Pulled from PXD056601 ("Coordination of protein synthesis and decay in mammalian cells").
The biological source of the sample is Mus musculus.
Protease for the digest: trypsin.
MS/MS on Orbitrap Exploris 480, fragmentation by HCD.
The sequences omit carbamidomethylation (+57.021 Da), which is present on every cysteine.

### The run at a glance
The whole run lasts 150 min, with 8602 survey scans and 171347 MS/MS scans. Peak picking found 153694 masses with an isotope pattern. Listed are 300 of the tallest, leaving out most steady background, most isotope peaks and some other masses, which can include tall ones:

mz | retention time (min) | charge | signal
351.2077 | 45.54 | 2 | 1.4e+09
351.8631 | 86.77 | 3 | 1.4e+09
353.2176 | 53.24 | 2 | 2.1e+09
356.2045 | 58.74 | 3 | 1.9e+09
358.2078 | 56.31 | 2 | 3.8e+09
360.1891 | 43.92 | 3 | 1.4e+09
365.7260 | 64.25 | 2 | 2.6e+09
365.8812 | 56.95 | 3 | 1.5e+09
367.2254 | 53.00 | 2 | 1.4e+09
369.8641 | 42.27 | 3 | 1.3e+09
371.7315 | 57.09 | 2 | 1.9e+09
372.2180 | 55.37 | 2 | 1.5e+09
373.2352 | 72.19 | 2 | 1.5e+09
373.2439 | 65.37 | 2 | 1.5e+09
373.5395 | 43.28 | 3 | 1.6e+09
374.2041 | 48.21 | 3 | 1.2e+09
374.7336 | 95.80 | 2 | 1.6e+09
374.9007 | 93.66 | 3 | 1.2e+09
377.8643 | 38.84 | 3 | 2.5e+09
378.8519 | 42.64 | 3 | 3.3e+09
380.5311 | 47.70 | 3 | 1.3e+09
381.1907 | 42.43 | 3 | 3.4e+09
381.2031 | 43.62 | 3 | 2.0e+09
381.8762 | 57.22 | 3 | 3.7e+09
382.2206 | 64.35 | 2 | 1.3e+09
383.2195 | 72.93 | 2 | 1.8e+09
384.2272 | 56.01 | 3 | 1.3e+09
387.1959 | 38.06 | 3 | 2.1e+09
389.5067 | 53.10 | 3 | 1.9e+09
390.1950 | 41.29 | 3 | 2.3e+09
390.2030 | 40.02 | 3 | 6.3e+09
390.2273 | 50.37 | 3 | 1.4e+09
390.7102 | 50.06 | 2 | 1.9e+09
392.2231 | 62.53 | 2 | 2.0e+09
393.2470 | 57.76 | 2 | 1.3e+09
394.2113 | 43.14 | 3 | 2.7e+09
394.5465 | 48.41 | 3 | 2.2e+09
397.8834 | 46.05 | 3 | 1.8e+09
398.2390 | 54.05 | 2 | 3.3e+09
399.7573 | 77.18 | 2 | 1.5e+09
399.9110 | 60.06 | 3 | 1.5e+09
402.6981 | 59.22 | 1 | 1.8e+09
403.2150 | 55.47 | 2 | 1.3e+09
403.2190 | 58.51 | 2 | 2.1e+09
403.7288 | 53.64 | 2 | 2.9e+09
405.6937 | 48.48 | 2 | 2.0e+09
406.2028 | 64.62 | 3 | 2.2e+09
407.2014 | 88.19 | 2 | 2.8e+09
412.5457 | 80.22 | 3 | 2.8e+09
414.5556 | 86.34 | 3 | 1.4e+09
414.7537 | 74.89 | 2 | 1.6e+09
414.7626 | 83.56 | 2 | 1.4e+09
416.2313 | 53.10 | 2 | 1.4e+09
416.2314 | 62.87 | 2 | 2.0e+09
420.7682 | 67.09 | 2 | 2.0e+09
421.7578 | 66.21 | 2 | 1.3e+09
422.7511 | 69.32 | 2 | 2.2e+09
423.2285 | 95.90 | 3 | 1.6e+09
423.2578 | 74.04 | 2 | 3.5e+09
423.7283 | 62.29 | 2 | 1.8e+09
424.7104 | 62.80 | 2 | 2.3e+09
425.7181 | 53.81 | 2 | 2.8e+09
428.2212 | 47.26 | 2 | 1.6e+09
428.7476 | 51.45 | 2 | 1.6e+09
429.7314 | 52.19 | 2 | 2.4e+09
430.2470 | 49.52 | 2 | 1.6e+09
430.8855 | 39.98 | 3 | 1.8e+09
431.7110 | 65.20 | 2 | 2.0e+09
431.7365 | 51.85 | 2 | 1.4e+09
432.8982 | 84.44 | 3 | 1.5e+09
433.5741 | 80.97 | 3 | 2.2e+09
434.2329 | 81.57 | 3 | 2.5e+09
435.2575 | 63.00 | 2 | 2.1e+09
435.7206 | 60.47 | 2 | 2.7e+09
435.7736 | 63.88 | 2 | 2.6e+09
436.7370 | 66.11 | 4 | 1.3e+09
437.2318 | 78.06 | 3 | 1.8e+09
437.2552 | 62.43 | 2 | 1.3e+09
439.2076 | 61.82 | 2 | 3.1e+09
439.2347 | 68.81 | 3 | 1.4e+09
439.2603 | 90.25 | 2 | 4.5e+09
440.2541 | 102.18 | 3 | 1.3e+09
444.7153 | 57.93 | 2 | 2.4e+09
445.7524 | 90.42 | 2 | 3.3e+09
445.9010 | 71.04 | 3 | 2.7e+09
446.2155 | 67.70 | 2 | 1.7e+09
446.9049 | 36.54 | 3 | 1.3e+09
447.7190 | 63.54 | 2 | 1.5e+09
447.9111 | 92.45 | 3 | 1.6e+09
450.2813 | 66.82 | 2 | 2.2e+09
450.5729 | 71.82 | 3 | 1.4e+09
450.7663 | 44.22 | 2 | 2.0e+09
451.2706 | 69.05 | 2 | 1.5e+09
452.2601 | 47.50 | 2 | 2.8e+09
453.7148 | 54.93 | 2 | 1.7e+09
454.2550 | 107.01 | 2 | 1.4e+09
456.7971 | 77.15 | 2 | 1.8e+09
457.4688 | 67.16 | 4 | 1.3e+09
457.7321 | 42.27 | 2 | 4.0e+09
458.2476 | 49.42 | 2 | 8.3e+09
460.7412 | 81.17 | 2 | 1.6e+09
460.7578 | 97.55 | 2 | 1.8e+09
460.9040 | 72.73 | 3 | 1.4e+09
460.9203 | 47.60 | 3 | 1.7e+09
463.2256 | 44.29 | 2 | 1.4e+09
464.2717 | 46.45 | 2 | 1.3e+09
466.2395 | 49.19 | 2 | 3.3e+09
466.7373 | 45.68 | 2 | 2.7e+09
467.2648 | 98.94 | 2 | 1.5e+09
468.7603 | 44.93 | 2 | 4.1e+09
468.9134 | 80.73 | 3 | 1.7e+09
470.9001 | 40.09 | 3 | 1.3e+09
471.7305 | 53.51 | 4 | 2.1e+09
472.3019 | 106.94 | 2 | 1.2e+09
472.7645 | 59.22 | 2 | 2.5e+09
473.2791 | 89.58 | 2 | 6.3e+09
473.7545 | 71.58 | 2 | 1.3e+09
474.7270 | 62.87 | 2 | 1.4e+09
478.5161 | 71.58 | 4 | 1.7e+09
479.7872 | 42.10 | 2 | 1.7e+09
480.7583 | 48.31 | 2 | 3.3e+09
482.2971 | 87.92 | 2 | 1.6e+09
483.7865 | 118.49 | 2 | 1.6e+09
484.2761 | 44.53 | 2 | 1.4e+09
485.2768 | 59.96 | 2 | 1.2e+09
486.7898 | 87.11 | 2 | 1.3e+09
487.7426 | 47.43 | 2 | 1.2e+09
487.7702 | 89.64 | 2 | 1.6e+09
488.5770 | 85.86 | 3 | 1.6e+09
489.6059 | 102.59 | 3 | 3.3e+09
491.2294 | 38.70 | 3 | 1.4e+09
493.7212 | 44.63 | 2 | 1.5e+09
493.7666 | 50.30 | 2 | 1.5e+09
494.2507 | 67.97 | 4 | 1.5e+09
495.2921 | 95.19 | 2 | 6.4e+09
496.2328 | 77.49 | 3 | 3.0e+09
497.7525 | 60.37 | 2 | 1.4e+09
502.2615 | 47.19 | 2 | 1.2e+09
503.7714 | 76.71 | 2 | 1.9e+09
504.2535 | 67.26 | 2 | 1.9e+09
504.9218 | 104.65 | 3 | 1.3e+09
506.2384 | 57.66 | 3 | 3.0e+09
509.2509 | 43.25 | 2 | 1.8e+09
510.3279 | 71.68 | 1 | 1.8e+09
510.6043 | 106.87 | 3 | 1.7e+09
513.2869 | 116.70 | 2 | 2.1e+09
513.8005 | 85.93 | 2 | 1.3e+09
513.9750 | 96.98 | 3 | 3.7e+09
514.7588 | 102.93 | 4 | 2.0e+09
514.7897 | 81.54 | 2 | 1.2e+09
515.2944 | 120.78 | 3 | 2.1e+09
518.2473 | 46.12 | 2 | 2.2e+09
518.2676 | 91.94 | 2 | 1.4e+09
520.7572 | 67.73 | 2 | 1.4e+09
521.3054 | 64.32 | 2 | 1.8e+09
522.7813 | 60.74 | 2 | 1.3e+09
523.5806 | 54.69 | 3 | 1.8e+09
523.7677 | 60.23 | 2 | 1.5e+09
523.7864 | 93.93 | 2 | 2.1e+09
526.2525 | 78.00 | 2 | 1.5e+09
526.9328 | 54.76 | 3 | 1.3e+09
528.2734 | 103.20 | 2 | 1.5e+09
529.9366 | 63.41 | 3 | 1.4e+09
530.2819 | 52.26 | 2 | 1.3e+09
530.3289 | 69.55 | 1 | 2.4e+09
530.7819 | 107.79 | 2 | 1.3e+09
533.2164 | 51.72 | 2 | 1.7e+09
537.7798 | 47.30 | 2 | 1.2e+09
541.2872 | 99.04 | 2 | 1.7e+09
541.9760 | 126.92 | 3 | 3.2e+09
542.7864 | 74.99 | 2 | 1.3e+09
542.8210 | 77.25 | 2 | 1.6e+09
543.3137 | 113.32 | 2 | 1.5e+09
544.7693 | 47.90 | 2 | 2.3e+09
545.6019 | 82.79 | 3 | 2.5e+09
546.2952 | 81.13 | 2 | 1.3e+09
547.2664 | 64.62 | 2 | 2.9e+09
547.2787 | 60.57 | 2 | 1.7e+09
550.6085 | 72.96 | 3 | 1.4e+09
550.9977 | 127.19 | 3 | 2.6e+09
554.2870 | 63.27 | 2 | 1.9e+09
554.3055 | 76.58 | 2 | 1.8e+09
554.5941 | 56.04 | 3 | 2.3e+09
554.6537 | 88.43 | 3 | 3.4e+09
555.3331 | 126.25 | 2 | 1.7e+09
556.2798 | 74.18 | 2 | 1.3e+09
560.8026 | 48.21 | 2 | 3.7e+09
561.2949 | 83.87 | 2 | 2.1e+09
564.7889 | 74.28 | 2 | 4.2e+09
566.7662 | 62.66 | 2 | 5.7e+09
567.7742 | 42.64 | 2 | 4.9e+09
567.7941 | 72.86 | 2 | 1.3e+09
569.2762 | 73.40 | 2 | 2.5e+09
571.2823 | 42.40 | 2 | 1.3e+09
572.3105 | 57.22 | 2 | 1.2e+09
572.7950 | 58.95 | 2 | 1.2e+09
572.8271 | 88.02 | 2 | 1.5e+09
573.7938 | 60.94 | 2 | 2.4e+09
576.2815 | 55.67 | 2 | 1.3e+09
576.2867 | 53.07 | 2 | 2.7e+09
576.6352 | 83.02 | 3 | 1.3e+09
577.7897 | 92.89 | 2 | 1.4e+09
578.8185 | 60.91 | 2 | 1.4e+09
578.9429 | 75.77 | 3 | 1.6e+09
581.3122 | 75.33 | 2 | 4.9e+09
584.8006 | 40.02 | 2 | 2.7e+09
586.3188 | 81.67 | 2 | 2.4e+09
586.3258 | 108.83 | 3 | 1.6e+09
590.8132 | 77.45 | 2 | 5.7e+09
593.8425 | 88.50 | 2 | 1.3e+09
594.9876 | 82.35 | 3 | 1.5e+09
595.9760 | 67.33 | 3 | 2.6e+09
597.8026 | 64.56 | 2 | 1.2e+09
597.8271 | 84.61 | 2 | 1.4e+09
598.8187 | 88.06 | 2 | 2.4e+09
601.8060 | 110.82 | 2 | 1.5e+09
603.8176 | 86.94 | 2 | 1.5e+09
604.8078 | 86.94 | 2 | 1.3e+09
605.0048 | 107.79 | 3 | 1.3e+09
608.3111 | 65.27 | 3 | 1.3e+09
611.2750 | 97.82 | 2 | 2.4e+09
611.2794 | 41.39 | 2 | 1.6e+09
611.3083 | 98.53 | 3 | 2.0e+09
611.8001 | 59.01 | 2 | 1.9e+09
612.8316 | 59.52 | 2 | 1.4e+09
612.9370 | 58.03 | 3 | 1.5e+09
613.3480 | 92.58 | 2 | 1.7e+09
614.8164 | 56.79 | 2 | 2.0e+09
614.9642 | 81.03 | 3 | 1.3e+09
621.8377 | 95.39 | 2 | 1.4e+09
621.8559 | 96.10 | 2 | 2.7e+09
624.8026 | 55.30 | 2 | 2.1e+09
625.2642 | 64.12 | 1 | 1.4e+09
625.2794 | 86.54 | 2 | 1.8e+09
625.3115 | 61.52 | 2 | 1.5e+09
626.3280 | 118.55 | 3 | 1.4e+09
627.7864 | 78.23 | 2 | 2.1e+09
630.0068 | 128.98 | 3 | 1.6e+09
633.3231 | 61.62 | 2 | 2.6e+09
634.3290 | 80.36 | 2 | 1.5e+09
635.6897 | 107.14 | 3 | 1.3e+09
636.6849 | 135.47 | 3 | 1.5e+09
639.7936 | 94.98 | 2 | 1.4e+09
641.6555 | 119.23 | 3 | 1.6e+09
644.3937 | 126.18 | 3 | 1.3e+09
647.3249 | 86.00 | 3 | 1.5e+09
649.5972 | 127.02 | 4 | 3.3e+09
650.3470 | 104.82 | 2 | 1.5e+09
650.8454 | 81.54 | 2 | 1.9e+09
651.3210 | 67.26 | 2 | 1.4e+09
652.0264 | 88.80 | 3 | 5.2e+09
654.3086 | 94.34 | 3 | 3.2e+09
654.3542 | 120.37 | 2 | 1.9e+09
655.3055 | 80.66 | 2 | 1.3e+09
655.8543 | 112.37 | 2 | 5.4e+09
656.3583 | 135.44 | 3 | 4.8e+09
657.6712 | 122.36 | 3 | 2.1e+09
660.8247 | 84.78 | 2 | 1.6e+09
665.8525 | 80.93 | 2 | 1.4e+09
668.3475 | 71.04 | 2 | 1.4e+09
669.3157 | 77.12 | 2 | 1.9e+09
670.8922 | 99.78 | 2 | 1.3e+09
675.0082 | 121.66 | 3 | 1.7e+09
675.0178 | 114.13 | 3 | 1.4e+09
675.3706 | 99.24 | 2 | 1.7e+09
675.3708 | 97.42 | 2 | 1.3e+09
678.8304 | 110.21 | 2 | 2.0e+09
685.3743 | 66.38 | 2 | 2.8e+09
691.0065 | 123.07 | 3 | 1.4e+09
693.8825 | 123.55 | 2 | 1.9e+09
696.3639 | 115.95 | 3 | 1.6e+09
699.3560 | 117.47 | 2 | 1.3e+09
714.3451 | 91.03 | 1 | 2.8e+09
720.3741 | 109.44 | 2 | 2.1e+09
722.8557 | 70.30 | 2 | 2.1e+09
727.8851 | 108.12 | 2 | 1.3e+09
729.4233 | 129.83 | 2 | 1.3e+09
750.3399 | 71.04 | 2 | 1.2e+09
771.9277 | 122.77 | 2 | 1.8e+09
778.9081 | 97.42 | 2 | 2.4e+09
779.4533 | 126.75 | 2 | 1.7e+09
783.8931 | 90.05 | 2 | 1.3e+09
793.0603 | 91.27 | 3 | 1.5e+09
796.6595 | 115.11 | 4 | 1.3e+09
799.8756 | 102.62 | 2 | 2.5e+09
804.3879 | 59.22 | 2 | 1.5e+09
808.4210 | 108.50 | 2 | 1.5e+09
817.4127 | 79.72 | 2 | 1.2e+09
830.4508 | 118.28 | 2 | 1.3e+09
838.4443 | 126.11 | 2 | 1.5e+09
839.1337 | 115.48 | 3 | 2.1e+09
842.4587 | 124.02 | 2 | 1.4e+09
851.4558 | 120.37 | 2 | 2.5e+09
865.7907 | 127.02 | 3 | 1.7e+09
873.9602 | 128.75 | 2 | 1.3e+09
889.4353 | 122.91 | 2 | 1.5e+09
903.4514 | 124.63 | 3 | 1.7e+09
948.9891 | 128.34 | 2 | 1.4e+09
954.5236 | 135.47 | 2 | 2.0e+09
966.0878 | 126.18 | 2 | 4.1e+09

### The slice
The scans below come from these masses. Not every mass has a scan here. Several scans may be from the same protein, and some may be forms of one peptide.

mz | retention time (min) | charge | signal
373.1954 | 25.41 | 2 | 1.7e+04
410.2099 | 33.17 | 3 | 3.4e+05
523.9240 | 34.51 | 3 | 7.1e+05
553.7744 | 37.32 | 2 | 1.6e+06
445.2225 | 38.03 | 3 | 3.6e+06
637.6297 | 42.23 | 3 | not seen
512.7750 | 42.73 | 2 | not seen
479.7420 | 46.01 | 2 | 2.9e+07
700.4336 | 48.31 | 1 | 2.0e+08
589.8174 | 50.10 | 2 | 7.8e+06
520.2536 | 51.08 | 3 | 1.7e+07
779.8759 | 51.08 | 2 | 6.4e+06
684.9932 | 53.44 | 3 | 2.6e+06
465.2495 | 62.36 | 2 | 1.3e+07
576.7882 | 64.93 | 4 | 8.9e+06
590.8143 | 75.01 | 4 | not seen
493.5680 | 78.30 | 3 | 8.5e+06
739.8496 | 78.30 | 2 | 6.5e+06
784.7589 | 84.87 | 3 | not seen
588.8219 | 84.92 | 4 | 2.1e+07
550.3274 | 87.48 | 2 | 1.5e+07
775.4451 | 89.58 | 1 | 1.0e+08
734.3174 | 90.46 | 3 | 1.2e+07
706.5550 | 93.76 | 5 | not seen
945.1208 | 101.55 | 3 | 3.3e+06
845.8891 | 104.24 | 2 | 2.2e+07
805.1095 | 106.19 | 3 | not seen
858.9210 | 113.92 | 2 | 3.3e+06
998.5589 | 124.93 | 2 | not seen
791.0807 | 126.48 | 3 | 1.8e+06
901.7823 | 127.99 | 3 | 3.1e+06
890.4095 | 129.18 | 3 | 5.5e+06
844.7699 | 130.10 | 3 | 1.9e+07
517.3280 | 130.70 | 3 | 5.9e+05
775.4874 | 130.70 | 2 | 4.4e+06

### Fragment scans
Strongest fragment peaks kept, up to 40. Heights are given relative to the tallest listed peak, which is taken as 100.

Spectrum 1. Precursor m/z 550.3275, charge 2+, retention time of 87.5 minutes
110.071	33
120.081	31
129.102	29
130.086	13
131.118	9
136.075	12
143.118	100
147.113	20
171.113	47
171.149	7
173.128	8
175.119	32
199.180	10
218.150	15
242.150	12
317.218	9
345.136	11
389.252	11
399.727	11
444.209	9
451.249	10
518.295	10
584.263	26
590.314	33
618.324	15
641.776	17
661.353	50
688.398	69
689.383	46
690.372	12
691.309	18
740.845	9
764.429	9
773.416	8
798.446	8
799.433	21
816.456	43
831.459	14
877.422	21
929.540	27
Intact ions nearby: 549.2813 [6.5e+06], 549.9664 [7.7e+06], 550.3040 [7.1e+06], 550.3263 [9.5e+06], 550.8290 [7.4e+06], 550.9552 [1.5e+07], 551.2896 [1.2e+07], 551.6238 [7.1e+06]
Potential peptides:
#1 AVIQGLETLR | 0.99
Protein: Kinesin light chain 2 (Klc2, O88448)
Annotated peaks: 143.12 [a2]; 171.11 [b2]; 175.12 [y1]; 242.15 [int(IQ)]; 389.25 [y3]; 399.73 [y7-H2O(2+)]; 518.30 [y4]; 688.40 [y6]; 798.45 [y7-H2O]; 799.43 [y7-NH3]; 816.46 [y7]; 929.54 [y8]

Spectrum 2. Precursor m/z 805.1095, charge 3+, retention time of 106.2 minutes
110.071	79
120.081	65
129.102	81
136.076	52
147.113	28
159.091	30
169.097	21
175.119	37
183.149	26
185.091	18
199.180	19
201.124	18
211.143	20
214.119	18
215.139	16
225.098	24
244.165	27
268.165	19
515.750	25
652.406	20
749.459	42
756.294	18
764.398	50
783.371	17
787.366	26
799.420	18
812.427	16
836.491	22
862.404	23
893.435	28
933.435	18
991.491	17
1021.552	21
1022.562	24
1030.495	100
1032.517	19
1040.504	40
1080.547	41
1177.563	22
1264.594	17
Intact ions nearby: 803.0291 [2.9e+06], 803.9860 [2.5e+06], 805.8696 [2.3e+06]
Potential peptides:
#1 LTPFHSPSPLQSTALSPPPLTPK | 0.90
Protein: Dedicator of cytokinesis protein 5 (Dock5, B2RY04)
Annotated peaks: 110.07 [immonium H]; 120.08 [immonium F]; 129.10 [y1-H2O]; 147.11 [y1]; 215.14 [b2]; 244.17 [y2]; 652.41 [y6]; 749.46 [y7]; 836.49 [y8]

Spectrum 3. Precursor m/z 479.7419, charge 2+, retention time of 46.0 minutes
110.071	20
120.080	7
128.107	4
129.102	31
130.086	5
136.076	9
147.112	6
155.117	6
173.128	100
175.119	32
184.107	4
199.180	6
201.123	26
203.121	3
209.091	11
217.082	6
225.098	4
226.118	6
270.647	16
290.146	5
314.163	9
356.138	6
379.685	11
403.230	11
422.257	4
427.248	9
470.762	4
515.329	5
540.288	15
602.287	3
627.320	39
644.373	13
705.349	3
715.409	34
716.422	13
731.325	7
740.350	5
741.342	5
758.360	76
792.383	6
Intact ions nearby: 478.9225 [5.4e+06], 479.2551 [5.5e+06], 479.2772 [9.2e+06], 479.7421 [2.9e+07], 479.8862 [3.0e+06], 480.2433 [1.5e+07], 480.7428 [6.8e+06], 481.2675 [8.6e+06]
Potential peptides:
#1 TVMSHLDR | 0.99
Protein: N-acetyltaurine hydrolase (Pter, Q60866)
Annotated peaks: 110.07 [immonium H]; 173.13 [a2]; 175.12 [y1]; 201.12 [b2]; 225.10 [int(SH)]; 270.65 [y4(2+)]; 290.15 [y2]; 314.16 [y5(2+)]; 356.14 [int(MSH)]; 379.69 [y6(2+)]; 403.23 [y3]; 540.29 [y4]; 627.32 [y5]; 740.35 [y6-H2O]; 758.36 [y6]

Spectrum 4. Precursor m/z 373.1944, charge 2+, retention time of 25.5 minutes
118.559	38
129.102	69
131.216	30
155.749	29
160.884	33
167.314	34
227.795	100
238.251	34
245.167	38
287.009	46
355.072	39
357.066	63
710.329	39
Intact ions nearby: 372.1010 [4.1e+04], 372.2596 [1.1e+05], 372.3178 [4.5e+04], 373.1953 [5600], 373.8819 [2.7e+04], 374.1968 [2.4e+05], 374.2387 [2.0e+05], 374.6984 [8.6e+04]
Potential peptides:
#1 KPGNDSK | 0.60
Protein: Histone-lysine N-methyltransferase 2D (Kmt2d, Q6PDK2), if the peptide is right
Annotated peaks: 129.10 [y1-H2O]

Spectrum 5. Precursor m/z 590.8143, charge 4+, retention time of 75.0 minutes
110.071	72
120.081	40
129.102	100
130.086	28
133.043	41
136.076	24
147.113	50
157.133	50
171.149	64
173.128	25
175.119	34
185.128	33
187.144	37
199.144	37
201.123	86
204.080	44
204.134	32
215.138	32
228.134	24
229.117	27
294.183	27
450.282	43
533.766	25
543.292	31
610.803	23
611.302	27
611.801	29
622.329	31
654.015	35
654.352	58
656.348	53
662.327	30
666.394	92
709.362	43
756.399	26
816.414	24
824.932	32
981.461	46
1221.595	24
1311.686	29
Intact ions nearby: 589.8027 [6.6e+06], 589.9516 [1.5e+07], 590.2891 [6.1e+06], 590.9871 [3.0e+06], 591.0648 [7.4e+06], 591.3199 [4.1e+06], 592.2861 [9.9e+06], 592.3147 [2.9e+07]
Potential peptides:
#1 IATDPTIHTVPEGRPVNVCVGK | 0.90
Protein: Alpha-1,2-mannosyltransferase ALG9 (Alg9, Q8VDI9)
Annotated peaks: 110.07 [immonium H]; 129.10 [y1-H2O]; 130.09 [y1-NH3]; 133.04 [immonium C(cam)]; 147.11 [y1]; 157.13 [a2]; 185.13 [b2]; 204.13 [y2]; 543.29 [y10(2+)]; 654.02 [y18(3+)]; 654.35 [y18(3+)+i]; 656.35 [y12(2+)]; 756.40 [y14(2+)]; 816.41 [y15-NH3(2+)]; 824.93 [y15(2+)]; 1311.69 [y12]

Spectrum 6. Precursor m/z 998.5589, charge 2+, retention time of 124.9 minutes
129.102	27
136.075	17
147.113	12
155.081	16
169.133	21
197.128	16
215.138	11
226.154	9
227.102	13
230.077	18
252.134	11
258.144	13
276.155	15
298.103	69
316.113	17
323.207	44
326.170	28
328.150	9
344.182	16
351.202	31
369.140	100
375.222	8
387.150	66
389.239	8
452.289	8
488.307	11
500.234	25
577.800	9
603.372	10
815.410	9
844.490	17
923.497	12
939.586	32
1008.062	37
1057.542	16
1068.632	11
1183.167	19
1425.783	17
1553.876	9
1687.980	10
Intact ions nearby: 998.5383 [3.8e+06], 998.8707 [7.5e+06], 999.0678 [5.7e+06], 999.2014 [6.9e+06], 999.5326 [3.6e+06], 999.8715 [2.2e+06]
Potential peptides:
#1 LTEVKDELEPLLQLVEK | 0.99
Protein: Something about silencing protein 10 (Utp3, Q9JI13)
Annotated peaks: 129.10 [y1-H2O]; 147.11 [y1]; 197.13 [b2-H2O]; 215.14 [b2]; 258.14 [y2-H2O]; 276.16 [y2]; 326.17 [b3-H2O]; 344.18 [b3]; 375.22 [y3]; 452.29 [int(PLLQ)]; 488.31 [y4]; 577.80 [b10(2+)]; 815.41 [b7]; 939.59 [y8]; 1057.54 [b9]; 1068.63 [y9]; 1425.78 [y12]; 1553.88 [y13]

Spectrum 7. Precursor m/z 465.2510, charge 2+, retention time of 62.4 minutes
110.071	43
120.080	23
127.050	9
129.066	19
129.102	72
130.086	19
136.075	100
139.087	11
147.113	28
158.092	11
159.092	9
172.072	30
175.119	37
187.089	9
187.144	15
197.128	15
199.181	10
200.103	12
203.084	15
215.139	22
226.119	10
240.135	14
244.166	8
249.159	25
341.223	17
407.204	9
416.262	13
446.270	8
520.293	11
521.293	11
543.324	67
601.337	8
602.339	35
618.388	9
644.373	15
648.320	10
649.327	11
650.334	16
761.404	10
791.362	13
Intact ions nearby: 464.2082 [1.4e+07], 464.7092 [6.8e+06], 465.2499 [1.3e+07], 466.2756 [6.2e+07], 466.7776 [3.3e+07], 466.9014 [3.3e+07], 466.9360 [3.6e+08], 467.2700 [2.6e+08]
Potential peptides:
#1 GAAQWAAVR | 0.99
Protein: Something about silencing protein 10 (Utp3, Q9JI13)
Annotated peaks: 129.07 [b2]; 158.09 [y1-NH3]; 159.09 [immonium W]; 175.12 [y1]; 200.10 [b3]; 416.26 [y4]; 602.34 [y5]

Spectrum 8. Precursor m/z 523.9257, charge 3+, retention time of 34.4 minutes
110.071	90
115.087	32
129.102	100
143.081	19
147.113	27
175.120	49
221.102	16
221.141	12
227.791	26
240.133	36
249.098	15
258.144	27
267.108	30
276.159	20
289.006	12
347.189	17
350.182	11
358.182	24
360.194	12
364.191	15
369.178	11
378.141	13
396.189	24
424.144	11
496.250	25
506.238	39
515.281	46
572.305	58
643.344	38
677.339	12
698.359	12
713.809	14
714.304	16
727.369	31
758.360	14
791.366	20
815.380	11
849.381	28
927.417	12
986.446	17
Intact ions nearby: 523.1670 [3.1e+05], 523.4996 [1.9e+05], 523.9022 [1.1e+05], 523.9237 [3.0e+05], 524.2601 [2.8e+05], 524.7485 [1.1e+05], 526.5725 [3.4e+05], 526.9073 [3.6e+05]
Potential peptides:
#1 LKGGGGGGGGGGDAGPAAEK | 0.99
Protein: Alpha-1,2-mannosyltransferase ALG9 (Alg9, Q8VDI9)
Annotated peaks: 129.10 [y1-H2O]; 147.11 [y1]; 240.13 [int(PAA)]; 258.14 [y5(2+)]; 276.16 [y2]; 347.19 [y3]; 369.18 [int(PAAE)]; 515.28 [y5]; 572.31 [y6]; 643.34 [y7]; 698.36 [b10]; 758.36 [y8]; 815.38 [y9]; 927.42 [b13]; 986.45 [y12]

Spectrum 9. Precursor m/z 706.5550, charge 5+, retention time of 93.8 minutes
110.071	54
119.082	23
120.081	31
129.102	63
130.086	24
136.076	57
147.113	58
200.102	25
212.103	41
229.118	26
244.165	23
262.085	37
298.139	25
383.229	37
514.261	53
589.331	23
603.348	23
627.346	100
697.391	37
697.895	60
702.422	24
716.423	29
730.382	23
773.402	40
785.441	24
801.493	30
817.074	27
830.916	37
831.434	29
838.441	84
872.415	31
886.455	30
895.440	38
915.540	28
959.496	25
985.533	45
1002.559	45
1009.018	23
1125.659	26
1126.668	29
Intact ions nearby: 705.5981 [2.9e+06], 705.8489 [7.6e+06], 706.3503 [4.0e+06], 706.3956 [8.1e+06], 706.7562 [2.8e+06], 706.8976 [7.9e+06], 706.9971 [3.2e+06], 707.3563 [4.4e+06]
Potential peptides:
#1 IREDLPNLESSEETEQINKHFHNTLEHLR | 0.60
Protein: Vacuolar protein sorting-associated protein 35 (Vps35, Q9EQH3), if the peptide is right
Annotated peaks: 110.07 [immonium H]; 120.08 [immonium F]; 514.26 [b4]; 627.35 [b5]; 773.40 [y12(2+)]; 817.07 [y20(3+)]; 838.44 [b7]; 1009.02 [y16(2+)]

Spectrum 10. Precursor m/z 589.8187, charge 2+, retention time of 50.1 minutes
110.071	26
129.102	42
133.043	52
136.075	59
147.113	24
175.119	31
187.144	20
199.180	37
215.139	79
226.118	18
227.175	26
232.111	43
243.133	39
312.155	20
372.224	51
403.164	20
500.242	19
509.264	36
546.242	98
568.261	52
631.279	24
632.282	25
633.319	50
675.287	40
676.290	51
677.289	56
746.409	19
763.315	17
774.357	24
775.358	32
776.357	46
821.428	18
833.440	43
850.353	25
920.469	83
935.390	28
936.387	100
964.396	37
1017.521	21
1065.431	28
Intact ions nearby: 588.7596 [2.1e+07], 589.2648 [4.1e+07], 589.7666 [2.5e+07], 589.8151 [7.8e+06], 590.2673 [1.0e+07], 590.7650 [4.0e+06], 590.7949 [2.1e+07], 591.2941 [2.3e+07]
Potential peptides:
#1 ILMAHDIHTK | 0.90
Protein: N-acetyltaurine hydrolase (Pter, Q60866)
Annotated peaks: 110.07 [immonium H]; 129.10 [y1-H2O]; 147.11 [y1]; 199.18 [a2]; 227.18 [b2]; 821.43 [y7]
Likely interfering peptide: LECVEPNCR, charge 2, m/z 588.76; its peaks: 175.12 [y1]; 243.13 [b2]; 403.16 [b3]; 546.24 [y4]; 631.28 [b5]; 675.29 [y5]; 774.36 [y6]

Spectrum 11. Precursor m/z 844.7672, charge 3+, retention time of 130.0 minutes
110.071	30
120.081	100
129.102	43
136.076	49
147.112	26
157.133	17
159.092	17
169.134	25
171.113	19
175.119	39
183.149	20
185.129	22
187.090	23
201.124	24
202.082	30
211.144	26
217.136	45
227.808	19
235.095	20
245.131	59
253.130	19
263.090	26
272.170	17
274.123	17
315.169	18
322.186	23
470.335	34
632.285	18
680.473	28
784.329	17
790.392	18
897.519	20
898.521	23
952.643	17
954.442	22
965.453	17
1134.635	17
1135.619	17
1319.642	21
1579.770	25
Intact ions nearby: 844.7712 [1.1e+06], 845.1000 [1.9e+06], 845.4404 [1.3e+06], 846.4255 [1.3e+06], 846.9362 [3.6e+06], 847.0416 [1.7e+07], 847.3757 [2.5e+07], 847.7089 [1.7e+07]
Potential peptides:
#1 LMLAAGGPLEPFWALYAVHNQPH | 0.60
Protein: Sulfite oxidase, mitochondrial (Suox, Q8R086), if the peptide is right
Annotated peaks: 110.07 [immonium H]; 120.08 [immonium F]; 136.08 [immonium Y]; 159.09 [immonium W]; 217.14 [a2]; 245.13 [b2]; 253.13 [y2]; 632.29 [y5]; 790.39 [y13(2+)]; 965.45 [y8]; 1579.77 [y13]

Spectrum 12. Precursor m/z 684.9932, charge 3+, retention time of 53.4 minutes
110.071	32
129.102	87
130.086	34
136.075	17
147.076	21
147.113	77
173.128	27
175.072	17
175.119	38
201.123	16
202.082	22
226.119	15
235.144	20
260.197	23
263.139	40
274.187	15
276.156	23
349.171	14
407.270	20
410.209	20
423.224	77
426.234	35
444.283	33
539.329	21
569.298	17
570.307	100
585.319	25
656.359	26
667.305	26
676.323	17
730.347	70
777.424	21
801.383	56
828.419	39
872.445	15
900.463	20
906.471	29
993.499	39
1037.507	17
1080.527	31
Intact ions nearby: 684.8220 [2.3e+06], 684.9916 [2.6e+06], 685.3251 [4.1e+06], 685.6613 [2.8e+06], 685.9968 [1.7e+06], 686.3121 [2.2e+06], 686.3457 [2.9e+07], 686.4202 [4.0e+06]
Potential peptides:
#1 LSGGSGSDLQNHVAPGSGQER | 0.90
Protein: Histone-lysine N-methyltransferase 2D (Kmt2d, Q6PDK2)
Annotated peaks: 110.07 [immonium H]; 173.13 [a2]; 175.12 [y1]; 201.12 [b2]; 202.08 [int(SGG)]; 226.12 [int(APG)]; 730.35 [y7]; 801.38 [y8]; 1037.51 [y10]

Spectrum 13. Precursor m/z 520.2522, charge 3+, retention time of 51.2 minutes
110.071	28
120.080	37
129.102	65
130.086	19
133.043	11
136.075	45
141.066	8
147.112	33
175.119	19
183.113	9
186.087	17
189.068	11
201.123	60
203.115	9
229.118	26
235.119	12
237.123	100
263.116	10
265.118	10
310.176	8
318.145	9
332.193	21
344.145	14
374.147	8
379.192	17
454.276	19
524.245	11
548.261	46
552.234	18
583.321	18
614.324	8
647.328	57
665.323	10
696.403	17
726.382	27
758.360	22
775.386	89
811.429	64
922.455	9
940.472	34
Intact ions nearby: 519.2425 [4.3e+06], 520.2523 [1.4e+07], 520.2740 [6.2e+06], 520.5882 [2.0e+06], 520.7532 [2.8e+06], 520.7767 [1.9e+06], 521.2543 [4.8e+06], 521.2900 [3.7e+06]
Potential peptides:
#1 KTGQAAGFSYTDANK | 0.90
Protein: Cytochrome c, somatic (Cycs, P62897)
Annotated peaks: 120.08 [immonium F]; 129.10 [y1-H2O]; 130.09 [y1-NH3]; 136.08 [immonium Y]; 147.11 [y1]; 235.12 [b5-NH3(2+)]; 332.19 [y3]; 548.26 [y5]; 614.32 [b7]
Likely interfering peptide: VEDLEGHIK, charge 2, m/z 520.27; its peaks: 229.12 [b2]; 344.15 [b3]; 454.28 [y4]; 583.32 [y5]; 696.40 [y6]; 811.43 [y7]; 940.47 [y8]

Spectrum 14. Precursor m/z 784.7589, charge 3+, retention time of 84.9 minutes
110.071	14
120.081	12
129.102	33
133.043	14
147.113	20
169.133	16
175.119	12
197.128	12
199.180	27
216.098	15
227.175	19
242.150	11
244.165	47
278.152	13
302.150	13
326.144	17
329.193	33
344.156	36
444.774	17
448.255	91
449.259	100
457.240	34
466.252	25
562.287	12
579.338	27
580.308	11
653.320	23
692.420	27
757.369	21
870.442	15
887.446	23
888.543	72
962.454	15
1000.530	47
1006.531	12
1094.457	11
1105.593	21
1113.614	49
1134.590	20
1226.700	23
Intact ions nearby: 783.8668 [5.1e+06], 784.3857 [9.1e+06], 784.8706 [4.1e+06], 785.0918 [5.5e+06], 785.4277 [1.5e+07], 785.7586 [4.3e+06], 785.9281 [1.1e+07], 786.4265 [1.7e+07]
Potential peptides:
#1 ILEATAHAQAQLGCPVIIHPGR | 0.90
Protein: N-acetyltaurine hydrolase (Pter, Q60866)
Annotated peaks: 110.07 [immonium H]; 133.04 [immonium C(cam)]; 175.12 [y1]; 199.18 [a2]; 227.18 [b2]; 329.19 [y3]; 444.77 [y8(2+)]; 466.25 [y4]; 579.34 [y5]; 692.42 [y6]; 888.54 [y8]; 1006.53 [b10]; 1105.59 [y10]; 1134.59 [b11]
Likely interfering peptide: NTQIIIQEESGIPK, charge 2, m/z 785.43; its peaks: 147.11 [y1]; 216.10 [b2]; 244.17 [y2]; 344.16 [b3]; 457.24 [b4]; 887.45 [y8]; 1000.53 [y9]; 1113.61 [y10]; 1226.70 [y11]

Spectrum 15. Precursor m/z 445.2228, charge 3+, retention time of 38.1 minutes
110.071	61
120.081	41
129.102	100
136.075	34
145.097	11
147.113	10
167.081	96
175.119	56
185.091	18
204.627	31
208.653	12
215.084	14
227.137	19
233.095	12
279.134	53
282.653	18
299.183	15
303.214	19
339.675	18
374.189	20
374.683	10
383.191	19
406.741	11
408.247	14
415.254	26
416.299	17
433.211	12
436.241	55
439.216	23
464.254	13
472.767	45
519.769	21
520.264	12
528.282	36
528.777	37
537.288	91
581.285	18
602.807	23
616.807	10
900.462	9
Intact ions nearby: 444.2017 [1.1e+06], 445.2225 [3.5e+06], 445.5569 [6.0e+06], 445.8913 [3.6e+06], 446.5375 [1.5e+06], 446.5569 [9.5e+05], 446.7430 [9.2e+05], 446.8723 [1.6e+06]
Potential peptides:
#1 EMEDRQELKR | 0.99
Protein: Something about silencing protein 10 (Utp3, Q9JI13)
Annotated peaks: 175.12 [y1]; 208.65 [y3(2+)]; 233.10 [a2]; 303.21 [y2]; 406.74 [y6-NH3(2+)]; 415.25 [y6(2+)]; 416.30 [y3]; 439.22 [parent-H2O(3+)]; 464.25 [y7-NH3(2+)]; 472.77 [y7(2+)]; 528.28 [y8-H2O(2+)]; 528.78 [y8-NH3(2+)]; 537.29 [y8(2+)]; 602.81 [y9(2+)]

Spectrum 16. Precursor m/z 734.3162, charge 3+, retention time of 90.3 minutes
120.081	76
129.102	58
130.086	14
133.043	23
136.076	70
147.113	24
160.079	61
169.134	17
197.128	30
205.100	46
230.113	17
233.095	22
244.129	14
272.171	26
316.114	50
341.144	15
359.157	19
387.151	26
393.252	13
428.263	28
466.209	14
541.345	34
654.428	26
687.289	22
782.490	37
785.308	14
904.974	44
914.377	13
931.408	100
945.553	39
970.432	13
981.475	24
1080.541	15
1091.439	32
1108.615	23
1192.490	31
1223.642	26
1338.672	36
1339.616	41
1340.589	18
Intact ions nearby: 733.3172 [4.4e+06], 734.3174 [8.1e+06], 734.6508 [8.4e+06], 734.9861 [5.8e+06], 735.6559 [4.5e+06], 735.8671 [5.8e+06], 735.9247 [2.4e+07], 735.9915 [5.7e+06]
Potential peptides:
#1 MTGTLETQFTCPFCNHEK | 0.90
Protein: Transcription elongation factor 1 homolog (Elof1, P60003)
Annotated peaks: 120.08 [immonium F]; 129.10 [y1-H2O]; 130.09 [y1-NH3]; 133.04 [immonium C(cam)]; 147.11 [y1]; 205.10 [a2]; 233.10 [b2]; 341.14 [int(ETQ-H2O)]; 359.16 [int(ETQ)]; 466.21 [y7(2+)]; 687.29 [y5]; 785.31 [int(PFCNHE)]; 914.38 [y7-NH3]; 931.41 [y7]; 1091.44 [y8]; 1192.49 [y9]

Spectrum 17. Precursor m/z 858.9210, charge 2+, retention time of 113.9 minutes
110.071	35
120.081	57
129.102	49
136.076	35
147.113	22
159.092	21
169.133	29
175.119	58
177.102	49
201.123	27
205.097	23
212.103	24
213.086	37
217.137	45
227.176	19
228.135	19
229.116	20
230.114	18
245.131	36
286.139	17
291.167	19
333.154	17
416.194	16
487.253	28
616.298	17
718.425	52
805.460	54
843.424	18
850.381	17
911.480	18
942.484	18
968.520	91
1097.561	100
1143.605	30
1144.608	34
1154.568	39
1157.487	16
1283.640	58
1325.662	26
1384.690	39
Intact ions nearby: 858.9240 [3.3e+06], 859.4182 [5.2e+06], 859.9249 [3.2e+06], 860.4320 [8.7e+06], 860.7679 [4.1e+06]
Potential peptides:
#1 GFQTWEYSPVYAIR | 0.99
Protein: Alpha-1,2-mannosyltransferase ALG9 (Alg9, Q8VDI9)
Annotated peaks: 120.08 [immonium F]; 136.08 [immonium Y]; 159.09 [immonium W]; 175.12 [y1]; 177.10 [a2]; 205.10 [b2]; 212.10 [int(QT-H2O)]; 230.11 [int(QT)]; 333.15 [b3]; 416.19 [b4-H2O]; 718.43 [y6]; 805.46 [y7]; 968.52 [y8]; 1097.56 [y9]; 1283.64 [y10]; 1384.69 [y11]

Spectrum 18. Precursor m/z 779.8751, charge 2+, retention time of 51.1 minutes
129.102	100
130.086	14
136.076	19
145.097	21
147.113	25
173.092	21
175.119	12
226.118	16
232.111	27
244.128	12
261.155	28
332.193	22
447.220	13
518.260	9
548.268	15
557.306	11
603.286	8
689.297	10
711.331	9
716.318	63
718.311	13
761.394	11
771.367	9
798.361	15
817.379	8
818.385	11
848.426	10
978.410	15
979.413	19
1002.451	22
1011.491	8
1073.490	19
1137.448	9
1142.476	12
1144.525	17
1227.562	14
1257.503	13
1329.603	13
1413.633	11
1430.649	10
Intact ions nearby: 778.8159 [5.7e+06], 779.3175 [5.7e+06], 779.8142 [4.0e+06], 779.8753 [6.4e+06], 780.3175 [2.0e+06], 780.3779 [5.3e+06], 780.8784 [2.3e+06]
Same neutral mass as scan 13, at another charge and at about the same time. The peaks in common include scan 13's y1, y3 and y5.
Potential peptides:
#1 KTGQAAGFSYTDANK | 0.99
Protein: Cytochrome c, somatic (Cycs, P62897)
Annotated peaks: 129.10 [y1-H2O]; 130.09 [y1-NH3]; 136.08 [immonium Y]; 147.11 [y1]; 244.13 [y2-NH3]; 261.16 [y2]; 332.19 [y3]; 447.22 [y4]; 548.27 [y5]; 557.31 [b6]; 711.33 [y6]; 761.39 [b8]; 771.37 [parent-NH3(2+)]; 798.36 [y7]; 848.43 [b9]; 1002.45 [y9]; 1011.49 [b10]; 1073.49 [y10]; 1144.53 [y11]; 1227.56 [b12]; 1329.60 [y13]; 1413.63 [y14-NH3]; 1430.65 [y14]

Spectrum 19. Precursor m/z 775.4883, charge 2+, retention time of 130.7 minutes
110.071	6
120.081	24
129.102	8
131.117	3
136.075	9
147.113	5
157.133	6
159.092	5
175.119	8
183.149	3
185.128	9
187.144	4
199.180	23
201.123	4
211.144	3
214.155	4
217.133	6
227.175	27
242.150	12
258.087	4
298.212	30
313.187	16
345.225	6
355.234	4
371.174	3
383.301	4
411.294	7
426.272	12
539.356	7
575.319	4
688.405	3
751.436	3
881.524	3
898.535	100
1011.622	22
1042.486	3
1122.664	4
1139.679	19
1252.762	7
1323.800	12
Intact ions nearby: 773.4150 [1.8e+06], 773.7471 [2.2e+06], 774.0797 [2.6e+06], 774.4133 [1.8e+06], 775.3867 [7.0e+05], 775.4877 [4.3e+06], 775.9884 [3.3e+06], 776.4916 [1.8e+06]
Potential peptides:
#1 LIALQIPLLTEGIR | 0.99
Protein: Dedicator of cytokinesis protein 5 (Dock5, B2RY04)
Annotated peaks: 157.13 [int(IA-CO)]; 175.12 [y1]; 183.15 [int(IP-CO)]; 185.13 [int(IA)]; 199.18 [a2]; 211.14 [int(IP)]; 214.16 [int(LQ-CO)]; 227.18 [b2]; 242.15 [int(LQ)]; 298.21 [b3]; 313.19 [int(ALQ)]; 345.23 [y3]; 355.23 [int(LQI)]; 383.30 [a4]; 411.29 [b4]; 426.27 [int(IALQ)]; 539.36 [b5]; 575.32 [y5]; 688.41 [y6]; 898.54 [y8]; 1011.62 [y9]; 1139.68 [y10]; 1252.76 [y11]; 1323.80 [y12]

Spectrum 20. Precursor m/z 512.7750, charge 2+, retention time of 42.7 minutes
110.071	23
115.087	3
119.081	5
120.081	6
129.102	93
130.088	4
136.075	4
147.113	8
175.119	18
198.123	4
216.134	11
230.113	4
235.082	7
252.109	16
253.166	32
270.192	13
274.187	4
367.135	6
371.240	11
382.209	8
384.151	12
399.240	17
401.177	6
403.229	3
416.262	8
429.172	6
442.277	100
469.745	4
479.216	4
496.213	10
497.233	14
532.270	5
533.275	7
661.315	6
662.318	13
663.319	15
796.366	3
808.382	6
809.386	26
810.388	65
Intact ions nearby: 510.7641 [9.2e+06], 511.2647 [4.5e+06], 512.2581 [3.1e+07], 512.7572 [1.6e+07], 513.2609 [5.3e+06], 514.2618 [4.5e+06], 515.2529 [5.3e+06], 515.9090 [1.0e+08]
Potential peptides: unknown

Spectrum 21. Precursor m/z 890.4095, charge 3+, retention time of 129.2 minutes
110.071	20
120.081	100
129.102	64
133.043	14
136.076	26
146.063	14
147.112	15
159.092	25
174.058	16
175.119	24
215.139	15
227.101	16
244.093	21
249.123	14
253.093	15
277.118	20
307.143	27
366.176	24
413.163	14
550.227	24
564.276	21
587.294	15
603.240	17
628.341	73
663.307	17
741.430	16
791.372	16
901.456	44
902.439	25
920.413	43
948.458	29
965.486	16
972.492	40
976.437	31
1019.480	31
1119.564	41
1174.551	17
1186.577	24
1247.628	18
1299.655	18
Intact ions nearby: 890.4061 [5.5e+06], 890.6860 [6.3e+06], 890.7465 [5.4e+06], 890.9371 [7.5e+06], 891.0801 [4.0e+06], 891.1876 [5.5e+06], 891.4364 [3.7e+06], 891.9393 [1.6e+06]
Potential peptides:
#1 [Acetyl]-MDDKAFTKELDQWVEQLNECK | 0.90
Protein: Serine/threonine-protein phosphatase 2A catalytic subunit beta isoform (Ppp2cb, P62715)
Annotated peaks: 120.08 [immonium F]; 129.10 [y1-H2O]; 133.04 [immonium C(cam)]; 146.06 [a1]; 147.11 [y1]; 159.09 [immonium W]; 174.06 [b1]; 307.14 [y2]; 550.23 [y4]; 603.24 [b5]; 663.31 [y5]; 791.37 [y6]; 920.41 [y7]; 1019.48 [y8]

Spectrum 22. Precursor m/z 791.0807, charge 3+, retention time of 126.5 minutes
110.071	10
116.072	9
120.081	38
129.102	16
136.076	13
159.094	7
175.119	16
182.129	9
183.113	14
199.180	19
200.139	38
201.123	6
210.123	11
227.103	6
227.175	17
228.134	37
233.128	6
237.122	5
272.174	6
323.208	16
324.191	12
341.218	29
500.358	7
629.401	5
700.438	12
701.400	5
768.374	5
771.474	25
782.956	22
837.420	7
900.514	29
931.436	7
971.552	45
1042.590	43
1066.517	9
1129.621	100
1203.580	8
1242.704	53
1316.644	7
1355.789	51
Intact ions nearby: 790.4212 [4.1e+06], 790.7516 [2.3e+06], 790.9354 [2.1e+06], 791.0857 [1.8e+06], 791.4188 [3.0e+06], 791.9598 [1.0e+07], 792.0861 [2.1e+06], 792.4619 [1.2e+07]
Potential peptides:
#1 FGLALAVAGGVVNSALYNVDAGHR | 0.60
Protein: Prohibitin 1 (Phb1, P67778), if the peptide is right
Annotated peaks: 110.07 [immonium H]; 120.08 [immonium F]; 136.08 [immonium Y]; 175.12 [y1]; 768.37 [y7]; 931.44 [y8]; 1316.64 [y12]
Likely interfering peptide: QVLLSAAEAAEVILR, charge 2, m/z 791.96; its peaks: 228.13 [b2]; 341.22 [b3]; 500.36 [y4]; 629.40 [y5]; 700.44 [y6]; 771.47 [y7]; 900.51 [y8]; 971.55 [y9]; 1042.59 [y10]; 1129.62 [y11]; 1242.70 [y12]; 1355.79 [y13]

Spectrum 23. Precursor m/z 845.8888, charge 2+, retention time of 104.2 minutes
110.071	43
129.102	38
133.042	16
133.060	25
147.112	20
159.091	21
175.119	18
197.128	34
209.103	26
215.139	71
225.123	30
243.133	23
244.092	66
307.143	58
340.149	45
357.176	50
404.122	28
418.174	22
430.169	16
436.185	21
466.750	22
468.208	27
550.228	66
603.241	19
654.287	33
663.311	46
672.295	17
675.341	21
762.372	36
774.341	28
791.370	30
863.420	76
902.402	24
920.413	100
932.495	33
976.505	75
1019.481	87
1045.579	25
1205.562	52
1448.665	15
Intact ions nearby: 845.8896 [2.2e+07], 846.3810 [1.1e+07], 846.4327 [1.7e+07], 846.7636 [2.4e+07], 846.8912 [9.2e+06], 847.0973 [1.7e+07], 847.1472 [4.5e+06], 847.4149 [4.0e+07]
Against scan 21, the neutral mass is about 978.44 Da lighter. Recurring here: scan 21's y1, y2, y4, y5, y6, y7 and y8.
Potential peptides:
#1 ELDQWVEQLNECK | 0.99
Protein: Serine/threonine-protein phosphatase 2A catalytic subunit beta isoform (Ppp2cb, P62715)
Annotated peaks: 129.10 [y1-H2O]; 133.04 [immonium C(cam)]; 147.11 [y1]; 159.09 [immonium W]; 215.14 [a2]; 225.12 [b2-H2O]; 243.13 [b2]; 244.09 [int(DQ)]; 307.14 [y2]; 340.15 [b3-H2O]; 357.18 [int(LDQ)]; 404.12 [int(NEC)]; 418.17 [y3-H2O]; 430.17 [int(DQW)]; 436.19 [y3]; 468.21 [b4-H2O]; 550.23 [y4]; 654.29 [b5-H2O]; 663.31 [y5]; 672.30 [b5]; 774.34 [y6-NH3]; 791.37 [y6]; 902.40 [y7-H2O]; 920.41 [y7]; 1019.48 [y8]; 1205.56 [y9]

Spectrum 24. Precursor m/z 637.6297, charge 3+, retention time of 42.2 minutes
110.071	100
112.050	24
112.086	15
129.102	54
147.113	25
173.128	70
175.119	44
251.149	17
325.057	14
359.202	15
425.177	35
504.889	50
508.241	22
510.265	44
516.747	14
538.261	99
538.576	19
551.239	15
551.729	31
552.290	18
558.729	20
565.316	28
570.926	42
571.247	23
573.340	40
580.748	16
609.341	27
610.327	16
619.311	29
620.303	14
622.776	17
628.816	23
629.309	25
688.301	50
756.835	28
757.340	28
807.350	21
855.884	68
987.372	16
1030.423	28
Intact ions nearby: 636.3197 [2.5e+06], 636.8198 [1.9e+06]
Potential peptides:
#1 TVPTHMNDQNREEPSR | 0.99
Protein: Alpha-1,2-mannosyltransferase ALG9 (Alg9, Q8VDI9)
Annotated peaks: 110.07 [immonium H]; 112.09 [immonium R-NH3]; 173.13 [a2]; 175.12 [y1]; 359.20 [y3]; 508.24 [y8(2+)]; 538.58 [y13(3+)]; 570.93 [y14(3+)]; 622.78 [y10(2+)]; 688.30 [y11(2+)]; 756.84 [y12(2+)]; 757.34 [y12(2+)+i]; 807.35 [y13(2+)]; 855.88 [y14(2+)]

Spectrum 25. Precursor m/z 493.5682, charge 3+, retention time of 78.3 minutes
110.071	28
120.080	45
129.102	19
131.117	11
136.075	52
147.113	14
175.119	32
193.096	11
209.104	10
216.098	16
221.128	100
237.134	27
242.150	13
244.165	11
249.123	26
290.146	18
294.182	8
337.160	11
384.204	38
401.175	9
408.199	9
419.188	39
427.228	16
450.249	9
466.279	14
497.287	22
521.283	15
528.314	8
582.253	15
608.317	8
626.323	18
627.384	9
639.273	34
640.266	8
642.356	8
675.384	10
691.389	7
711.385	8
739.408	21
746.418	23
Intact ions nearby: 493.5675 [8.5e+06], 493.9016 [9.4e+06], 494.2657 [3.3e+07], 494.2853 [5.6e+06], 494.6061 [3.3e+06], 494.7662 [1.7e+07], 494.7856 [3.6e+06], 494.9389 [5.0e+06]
Potential peptides:
#1 VHFLVDEGYEDR | 0.99
Protein: N-acetyltaurine hydrolase (Pter, Q60866)
Annotated peaks: 110.07 [immonium H]; 120.08 [immonium F]; 136.08 [immonium Y]; 175.12 [y1]; 237.13 [b2]; 290.15 [y2]; 384.20 [b3]; 401.18 [y3-H2O]; 419.19 [y3]; 497.29 [b4]; 582.25 [y4]; 639.27 [y5]; 711.39 [b6]

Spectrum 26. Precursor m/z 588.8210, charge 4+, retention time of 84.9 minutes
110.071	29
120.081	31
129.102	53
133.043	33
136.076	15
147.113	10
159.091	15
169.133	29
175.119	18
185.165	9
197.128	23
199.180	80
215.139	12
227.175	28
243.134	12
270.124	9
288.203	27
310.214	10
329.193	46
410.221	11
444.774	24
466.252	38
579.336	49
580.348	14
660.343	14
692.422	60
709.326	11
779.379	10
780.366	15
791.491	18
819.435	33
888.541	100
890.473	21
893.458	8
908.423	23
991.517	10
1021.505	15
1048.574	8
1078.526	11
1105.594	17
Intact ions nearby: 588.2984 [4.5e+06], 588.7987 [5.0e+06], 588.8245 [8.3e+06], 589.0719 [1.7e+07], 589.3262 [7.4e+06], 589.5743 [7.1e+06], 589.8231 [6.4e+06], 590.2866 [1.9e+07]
The same neutral mass as scan 14, at another charge and at about the same time. The peaks in common include that scan's y1, y3, y4, y5, y6, y8, y8(2+) and y10.
Potential peptides:
#1 ILEATAHAQAQLGCPVIIHPGR | 0.90
Protein: N-acetyltaurine hydrolase (Pter, Q60866)
Annotated peaks: 110.07 [immonium H]; 133.04 [immonium C(cam)]; 169.13 [int(PV-CO)]; 175.12 [y1]; 197.13 [int(PV)]; 199.18 [a2]; 215.14 [int(LE-CO)]; 227.18 [b2]; 243.13 [int(LE)]; 310.21 [int(PVI)]; 329.19 [y3]; 444.77 [y8(2+)]; 466.25 [y4]; 579.34 [y5]; 692.42 [y6]; 791.49 [y7]; 888.54 [y8]; 1048.57 [y9]; 1105.59 [y10]

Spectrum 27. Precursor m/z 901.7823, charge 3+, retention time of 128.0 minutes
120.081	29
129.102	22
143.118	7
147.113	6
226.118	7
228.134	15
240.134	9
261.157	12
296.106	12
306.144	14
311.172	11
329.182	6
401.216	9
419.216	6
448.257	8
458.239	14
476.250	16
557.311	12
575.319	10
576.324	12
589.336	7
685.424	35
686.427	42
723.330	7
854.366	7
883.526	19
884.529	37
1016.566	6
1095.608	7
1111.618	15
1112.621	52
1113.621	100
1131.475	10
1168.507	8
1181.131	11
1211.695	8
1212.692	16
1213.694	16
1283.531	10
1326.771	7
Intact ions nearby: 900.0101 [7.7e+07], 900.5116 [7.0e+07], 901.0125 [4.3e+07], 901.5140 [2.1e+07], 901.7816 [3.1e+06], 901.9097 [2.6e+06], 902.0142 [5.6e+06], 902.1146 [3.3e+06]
Potential peptides:
#1 CYPDRVDYVDKVLETTVEIFNK | 0.60
Protein: Vacuolar protein sorting-associated protein 35 (Vps35, Q9EQH3), if the peptide is right
Annotated peaks: 120.08 [immonium F]; 129.10 [y1-H2O]; 147.11 [y1]; 261.16 [y2]; 296.11 [a2]; 1168.51 [b9]; 1283.53 [b10]

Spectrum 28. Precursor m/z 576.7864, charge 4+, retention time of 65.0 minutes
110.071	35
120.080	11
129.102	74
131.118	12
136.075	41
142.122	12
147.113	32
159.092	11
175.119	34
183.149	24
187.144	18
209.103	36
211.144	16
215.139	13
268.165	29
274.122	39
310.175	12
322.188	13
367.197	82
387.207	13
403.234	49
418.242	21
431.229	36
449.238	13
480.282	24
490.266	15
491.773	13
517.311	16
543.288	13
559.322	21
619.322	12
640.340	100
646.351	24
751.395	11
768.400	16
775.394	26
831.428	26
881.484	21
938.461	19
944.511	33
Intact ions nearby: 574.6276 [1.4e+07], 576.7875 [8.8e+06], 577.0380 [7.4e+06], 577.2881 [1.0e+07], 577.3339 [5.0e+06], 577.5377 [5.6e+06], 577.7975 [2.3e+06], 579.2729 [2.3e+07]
Potential peptides: no confident match

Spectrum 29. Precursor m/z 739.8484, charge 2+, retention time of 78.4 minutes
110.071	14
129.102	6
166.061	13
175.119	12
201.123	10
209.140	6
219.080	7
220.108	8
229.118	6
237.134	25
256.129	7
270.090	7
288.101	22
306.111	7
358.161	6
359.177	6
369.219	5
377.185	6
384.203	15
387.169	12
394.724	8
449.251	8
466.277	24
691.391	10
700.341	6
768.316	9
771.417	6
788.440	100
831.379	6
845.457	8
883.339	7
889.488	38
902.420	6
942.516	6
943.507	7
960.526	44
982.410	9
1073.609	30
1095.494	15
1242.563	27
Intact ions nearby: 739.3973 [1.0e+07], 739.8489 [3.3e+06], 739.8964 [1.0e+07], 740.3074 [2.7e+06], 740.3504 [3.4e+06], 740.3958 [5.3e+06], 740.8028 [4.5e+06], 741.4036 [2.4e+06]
Same neutral mass as scan 25, at another charge and at about the same time. Recurring here: scan 25's b2, b3 and y1.
Potential peptides:
#1 VHFLVDEGYEDR | 0.99
Protein: N-acetyltaurine hydrolase (Pter, Q60866)
Annotated peaks: 110.07 [immonium H]; 175.12 [y1]; 209.14 [a2]; 237.13 [b2]; 384.20 [b3]; 768.32 [y6]; 883.34 [y7]; 982.41 [y8]; 1095.49 [y9]; 1242.56 [y10]

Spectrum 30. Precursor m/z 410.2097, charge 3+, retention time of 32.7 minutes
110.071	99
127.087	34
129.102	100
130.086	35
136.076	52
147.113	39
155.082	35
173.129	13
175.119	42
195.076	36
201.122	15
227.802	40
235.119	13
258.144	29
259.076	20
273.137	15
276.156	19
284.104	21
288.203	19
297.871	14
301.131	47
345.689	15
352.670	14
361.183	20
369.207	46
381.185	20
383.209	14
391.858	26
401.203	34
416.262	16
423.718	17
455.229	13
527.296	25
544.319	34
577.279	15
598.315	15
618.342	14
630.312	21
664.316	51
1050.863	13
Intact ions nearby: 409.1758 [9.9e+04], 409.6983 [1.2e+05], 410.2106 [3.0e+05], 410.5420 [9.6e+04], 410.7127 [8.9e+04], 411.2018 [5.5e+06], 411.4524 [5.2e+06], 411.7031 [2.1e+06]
Potential peptides:
#1 KKFM[Oxidation]M[Oxidation]DQLR | 0.99
Protein: Uncharacterized protein C5orf52 homolog (Q9CR34)
Annotated peaks: 129.10 [b2(2+)]; 175.12 [y1]; 276.16 [b4(2+)]; 288.20 [y2]; 416.26 [y3]

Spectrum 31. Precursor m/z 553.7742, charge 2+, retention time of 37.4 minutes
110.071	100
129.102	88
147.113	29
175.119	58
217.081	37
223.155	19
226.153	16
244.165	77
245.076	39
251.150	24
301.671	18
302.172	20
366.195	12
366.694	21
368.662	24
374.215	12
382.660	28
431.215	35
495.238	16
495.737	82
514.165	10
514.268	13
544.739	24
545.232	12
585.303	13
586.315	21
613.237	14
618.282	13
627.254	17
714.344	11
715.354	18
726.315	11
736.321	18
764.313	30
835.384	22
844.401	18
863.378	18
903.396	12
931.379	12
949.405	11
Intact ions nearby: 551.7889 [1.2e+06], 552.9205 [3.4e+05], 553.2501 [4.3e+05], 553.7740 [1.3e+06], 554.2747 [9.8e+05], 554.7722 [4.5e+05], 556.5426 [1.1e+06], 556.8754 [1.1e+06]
Potential peptides:
#1 HLESCHVPK | 0.99
Protein: Oxidoreductase NAD-binding domain-containing protein 1 (Oxnad1, Q8VE38)
Annotated peaks: 110.07 [immonium H]; 129.10 [y1-H2O]; 147.11 [y1]; 223.16 [a2]; 226.15 [y2-H2O]; 244.17 [y2]; 251.15 [b2]; 382.66 [b6(2+)]; 627.25 [b5]; 736.32 [a6]; 764.31 [b6]; 835.38 [a7]; 863.38 [b7]

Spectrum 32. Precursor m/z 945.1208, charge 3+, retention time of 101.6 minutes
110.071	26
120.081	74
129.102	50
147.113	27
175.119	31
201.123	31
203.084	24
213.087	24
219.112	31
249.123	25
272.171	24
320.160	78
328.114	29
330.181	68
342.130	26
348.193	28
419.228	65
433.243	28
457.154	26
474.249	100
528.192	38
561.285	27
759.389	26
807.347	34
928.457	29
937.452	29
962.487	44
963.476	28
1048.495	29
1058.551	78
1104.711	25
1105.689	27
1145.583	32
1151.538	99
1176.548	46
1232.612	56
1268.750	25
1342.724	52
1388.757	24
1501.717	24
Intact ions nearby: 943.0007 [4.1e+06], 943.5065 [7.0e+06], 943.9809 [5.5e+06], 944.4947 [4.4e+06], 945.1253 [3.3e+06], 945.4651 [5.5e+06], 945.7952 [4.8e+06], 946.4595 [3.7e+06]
Potential peptides:
#1 VTFALPDDEAEDTSPLAVKQESDEVK | 0.90
Protein: U3 small nucleolar ribonucleoprotein protein MPP10 (Mphosph10, Q810V0)
Annotated peaks: 120.08 [immonium F]; 129.10 [y1-H2O]; 147.11 [y1]; 201.12 [b2]; 320.16 [int(TFA)]; 328.11 [int(PDD)]; 330.18 [b3-H2O]; 348.19 [b3]; 419.23 [b4]; 433.24 [int(TFAL)]; 457.15 [int(PDDE)]; 528.19 [int(PDDEA)]; 962.49 [y8]; 1151.54 [y21(2+)]; 1342.72 [y12]
Likely interfering peptide: AMADPEVQQIMSDPAMR, charge 2, m/z 945.43; its peaks: 175.12 [y1]; 203.08 [b2]; 474.25 [y4]; 807.35 [y7]; 1048.50 [y9]; 1176.55 [y10]; 1501.72 [y13]

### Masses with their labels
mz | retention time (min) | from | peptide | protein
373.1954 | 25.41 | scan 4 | KPGNDSK (uncertain) | Kmt2d, if the peptide is right
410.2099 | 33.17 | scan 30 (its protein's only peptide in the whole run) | KKFM[Oxidation]M[Oxidation]DQLR | Uncharacterized protein C5orf52 homolog (Q9CR34) (rests on one peptide)
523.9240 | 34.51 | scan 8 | LKGGGGGGGGGGDAGPAAEK | Alg9
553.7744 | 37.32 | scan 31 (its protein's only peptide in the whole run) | HLESCHVPK | Oxnad1 (rests on one peptide)
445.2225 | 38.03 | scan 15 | EMEDRQELKR | Utp3
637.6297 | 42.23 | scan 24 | TVPTHMNDQNREEPSR | Alg9
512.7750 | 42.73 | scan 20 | unknown | -
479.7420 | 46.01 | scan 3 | TVMSHLDR | Pter
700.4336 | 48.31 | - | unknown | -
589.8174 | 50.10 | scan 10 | ILMAHDIHTK | Pter
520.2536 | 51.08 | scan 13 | KTGQAAGFSYTDANK | Cycs
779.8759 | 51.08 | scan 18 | KTGQAAGFSYTDANK | Cycs
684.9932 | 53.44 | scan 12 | LSGGSGSDLQNHVAPGSGQER | Kmt2d
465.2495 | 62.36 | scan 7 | GAAQWAAVR | Utp3
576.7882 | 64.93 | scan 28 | unknown | -
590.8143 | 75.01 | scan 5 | IATDPTIHTVPEGRPVNVCVGK | Alg9
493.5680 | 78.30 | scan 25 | VHFLVDEGYEDR | Pter
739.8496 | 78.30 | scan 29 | VHFLVDEGYEDR | Pter
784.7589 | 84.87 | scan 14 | ILEATAHAQAQLGCPVIIHPGR | Pter
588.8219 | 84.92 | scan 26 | ILEATAHAQAQLGCPVIIHPGR | Pter
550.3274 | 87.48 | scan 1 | AVIQGLETLR | Klc2
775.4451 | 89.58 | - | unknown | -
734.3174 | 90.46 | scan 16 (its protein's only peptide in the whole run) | MTGTLETQFTCPFCNHEK | Elof1 (rests on one peptide)
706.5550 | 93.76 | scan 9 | IREDLPNLESSEETEQINKHFHNTLEHLR (uncertain) | Vps35, if the peptide is right
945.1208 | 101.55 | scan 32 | VTFALPDDEAEDTSPLAVKQESDEVK | Mphosph10
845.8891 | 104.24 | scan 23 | ELDQWVEQLNECK | Ppp2cb
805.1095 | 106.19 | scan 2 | LTPFHSPSPLQSTALSPPPLTPK | Dock5
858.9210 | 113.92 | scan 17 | GFQTWEYSPVYAIR | Alg9
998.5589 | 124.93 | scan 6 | LTEVKDELEPLLQLVEK | Utp3
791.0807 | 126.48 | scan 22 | FGLALAVAGGVVNSALYNVDAGHR (uncertain) | Phb1, if the peptide is right
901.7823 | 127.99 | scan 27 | CYPDRVDYVDKVLETTVEIFNK (uncertain) | Vps35, if the peptide is right
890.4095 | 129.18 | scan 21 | [Acetyl]-MDDKAFTKELDQWVEQLNECK | Ppp2cb
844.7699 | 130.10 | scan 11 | LMLAAGGPLEPFWALYAVHNQPH (uncertain) | Suox, if the peptide is right
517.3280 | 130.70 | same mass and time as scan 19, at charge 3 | LIALQIPLLTEGIR | Dock5
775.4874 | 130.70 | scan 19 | LIALQIPLLTEGIR | Dock5

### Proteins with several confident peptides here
- Scans 2 and 19: 2 peptides of Dedicator of cytokinesis protein 5 (Dock5, B2RY04). These scans cover residues 1592-1605 and 1773-1795 of its 1868 residues.
- Scans 3, 10, 14, 25, 26 and 29: 4 peptides of N-acetyltaurine hydrolase (Pter, Q60866). These scans cover residues 183-204, 226-233 and 281-302 of its 349 residues.
- Scans 5, 8, 17 and 24: 4 peptides of Alpha-1,2-mannosyltransferase ALG9 (Alg9, Q8VDI9). These scans cover residues 10-29, 99-112, 449-470 and 511-526 of its 611 residues.
- Scans 6, 7 and 15: 3 peptides of Something about silencing protein 10 (Utp3, Q9JI13). These scans cover residues 9-17, 233-249 and 371-380 of its 469 residues.
- Scans 21 and 23: 2 peptides of Serine/threonine-protein phosphatase 2A catalytic subunit beta isoform (Ppp2cb, P62715). These scans cover residues 1-21 of its 309 residues.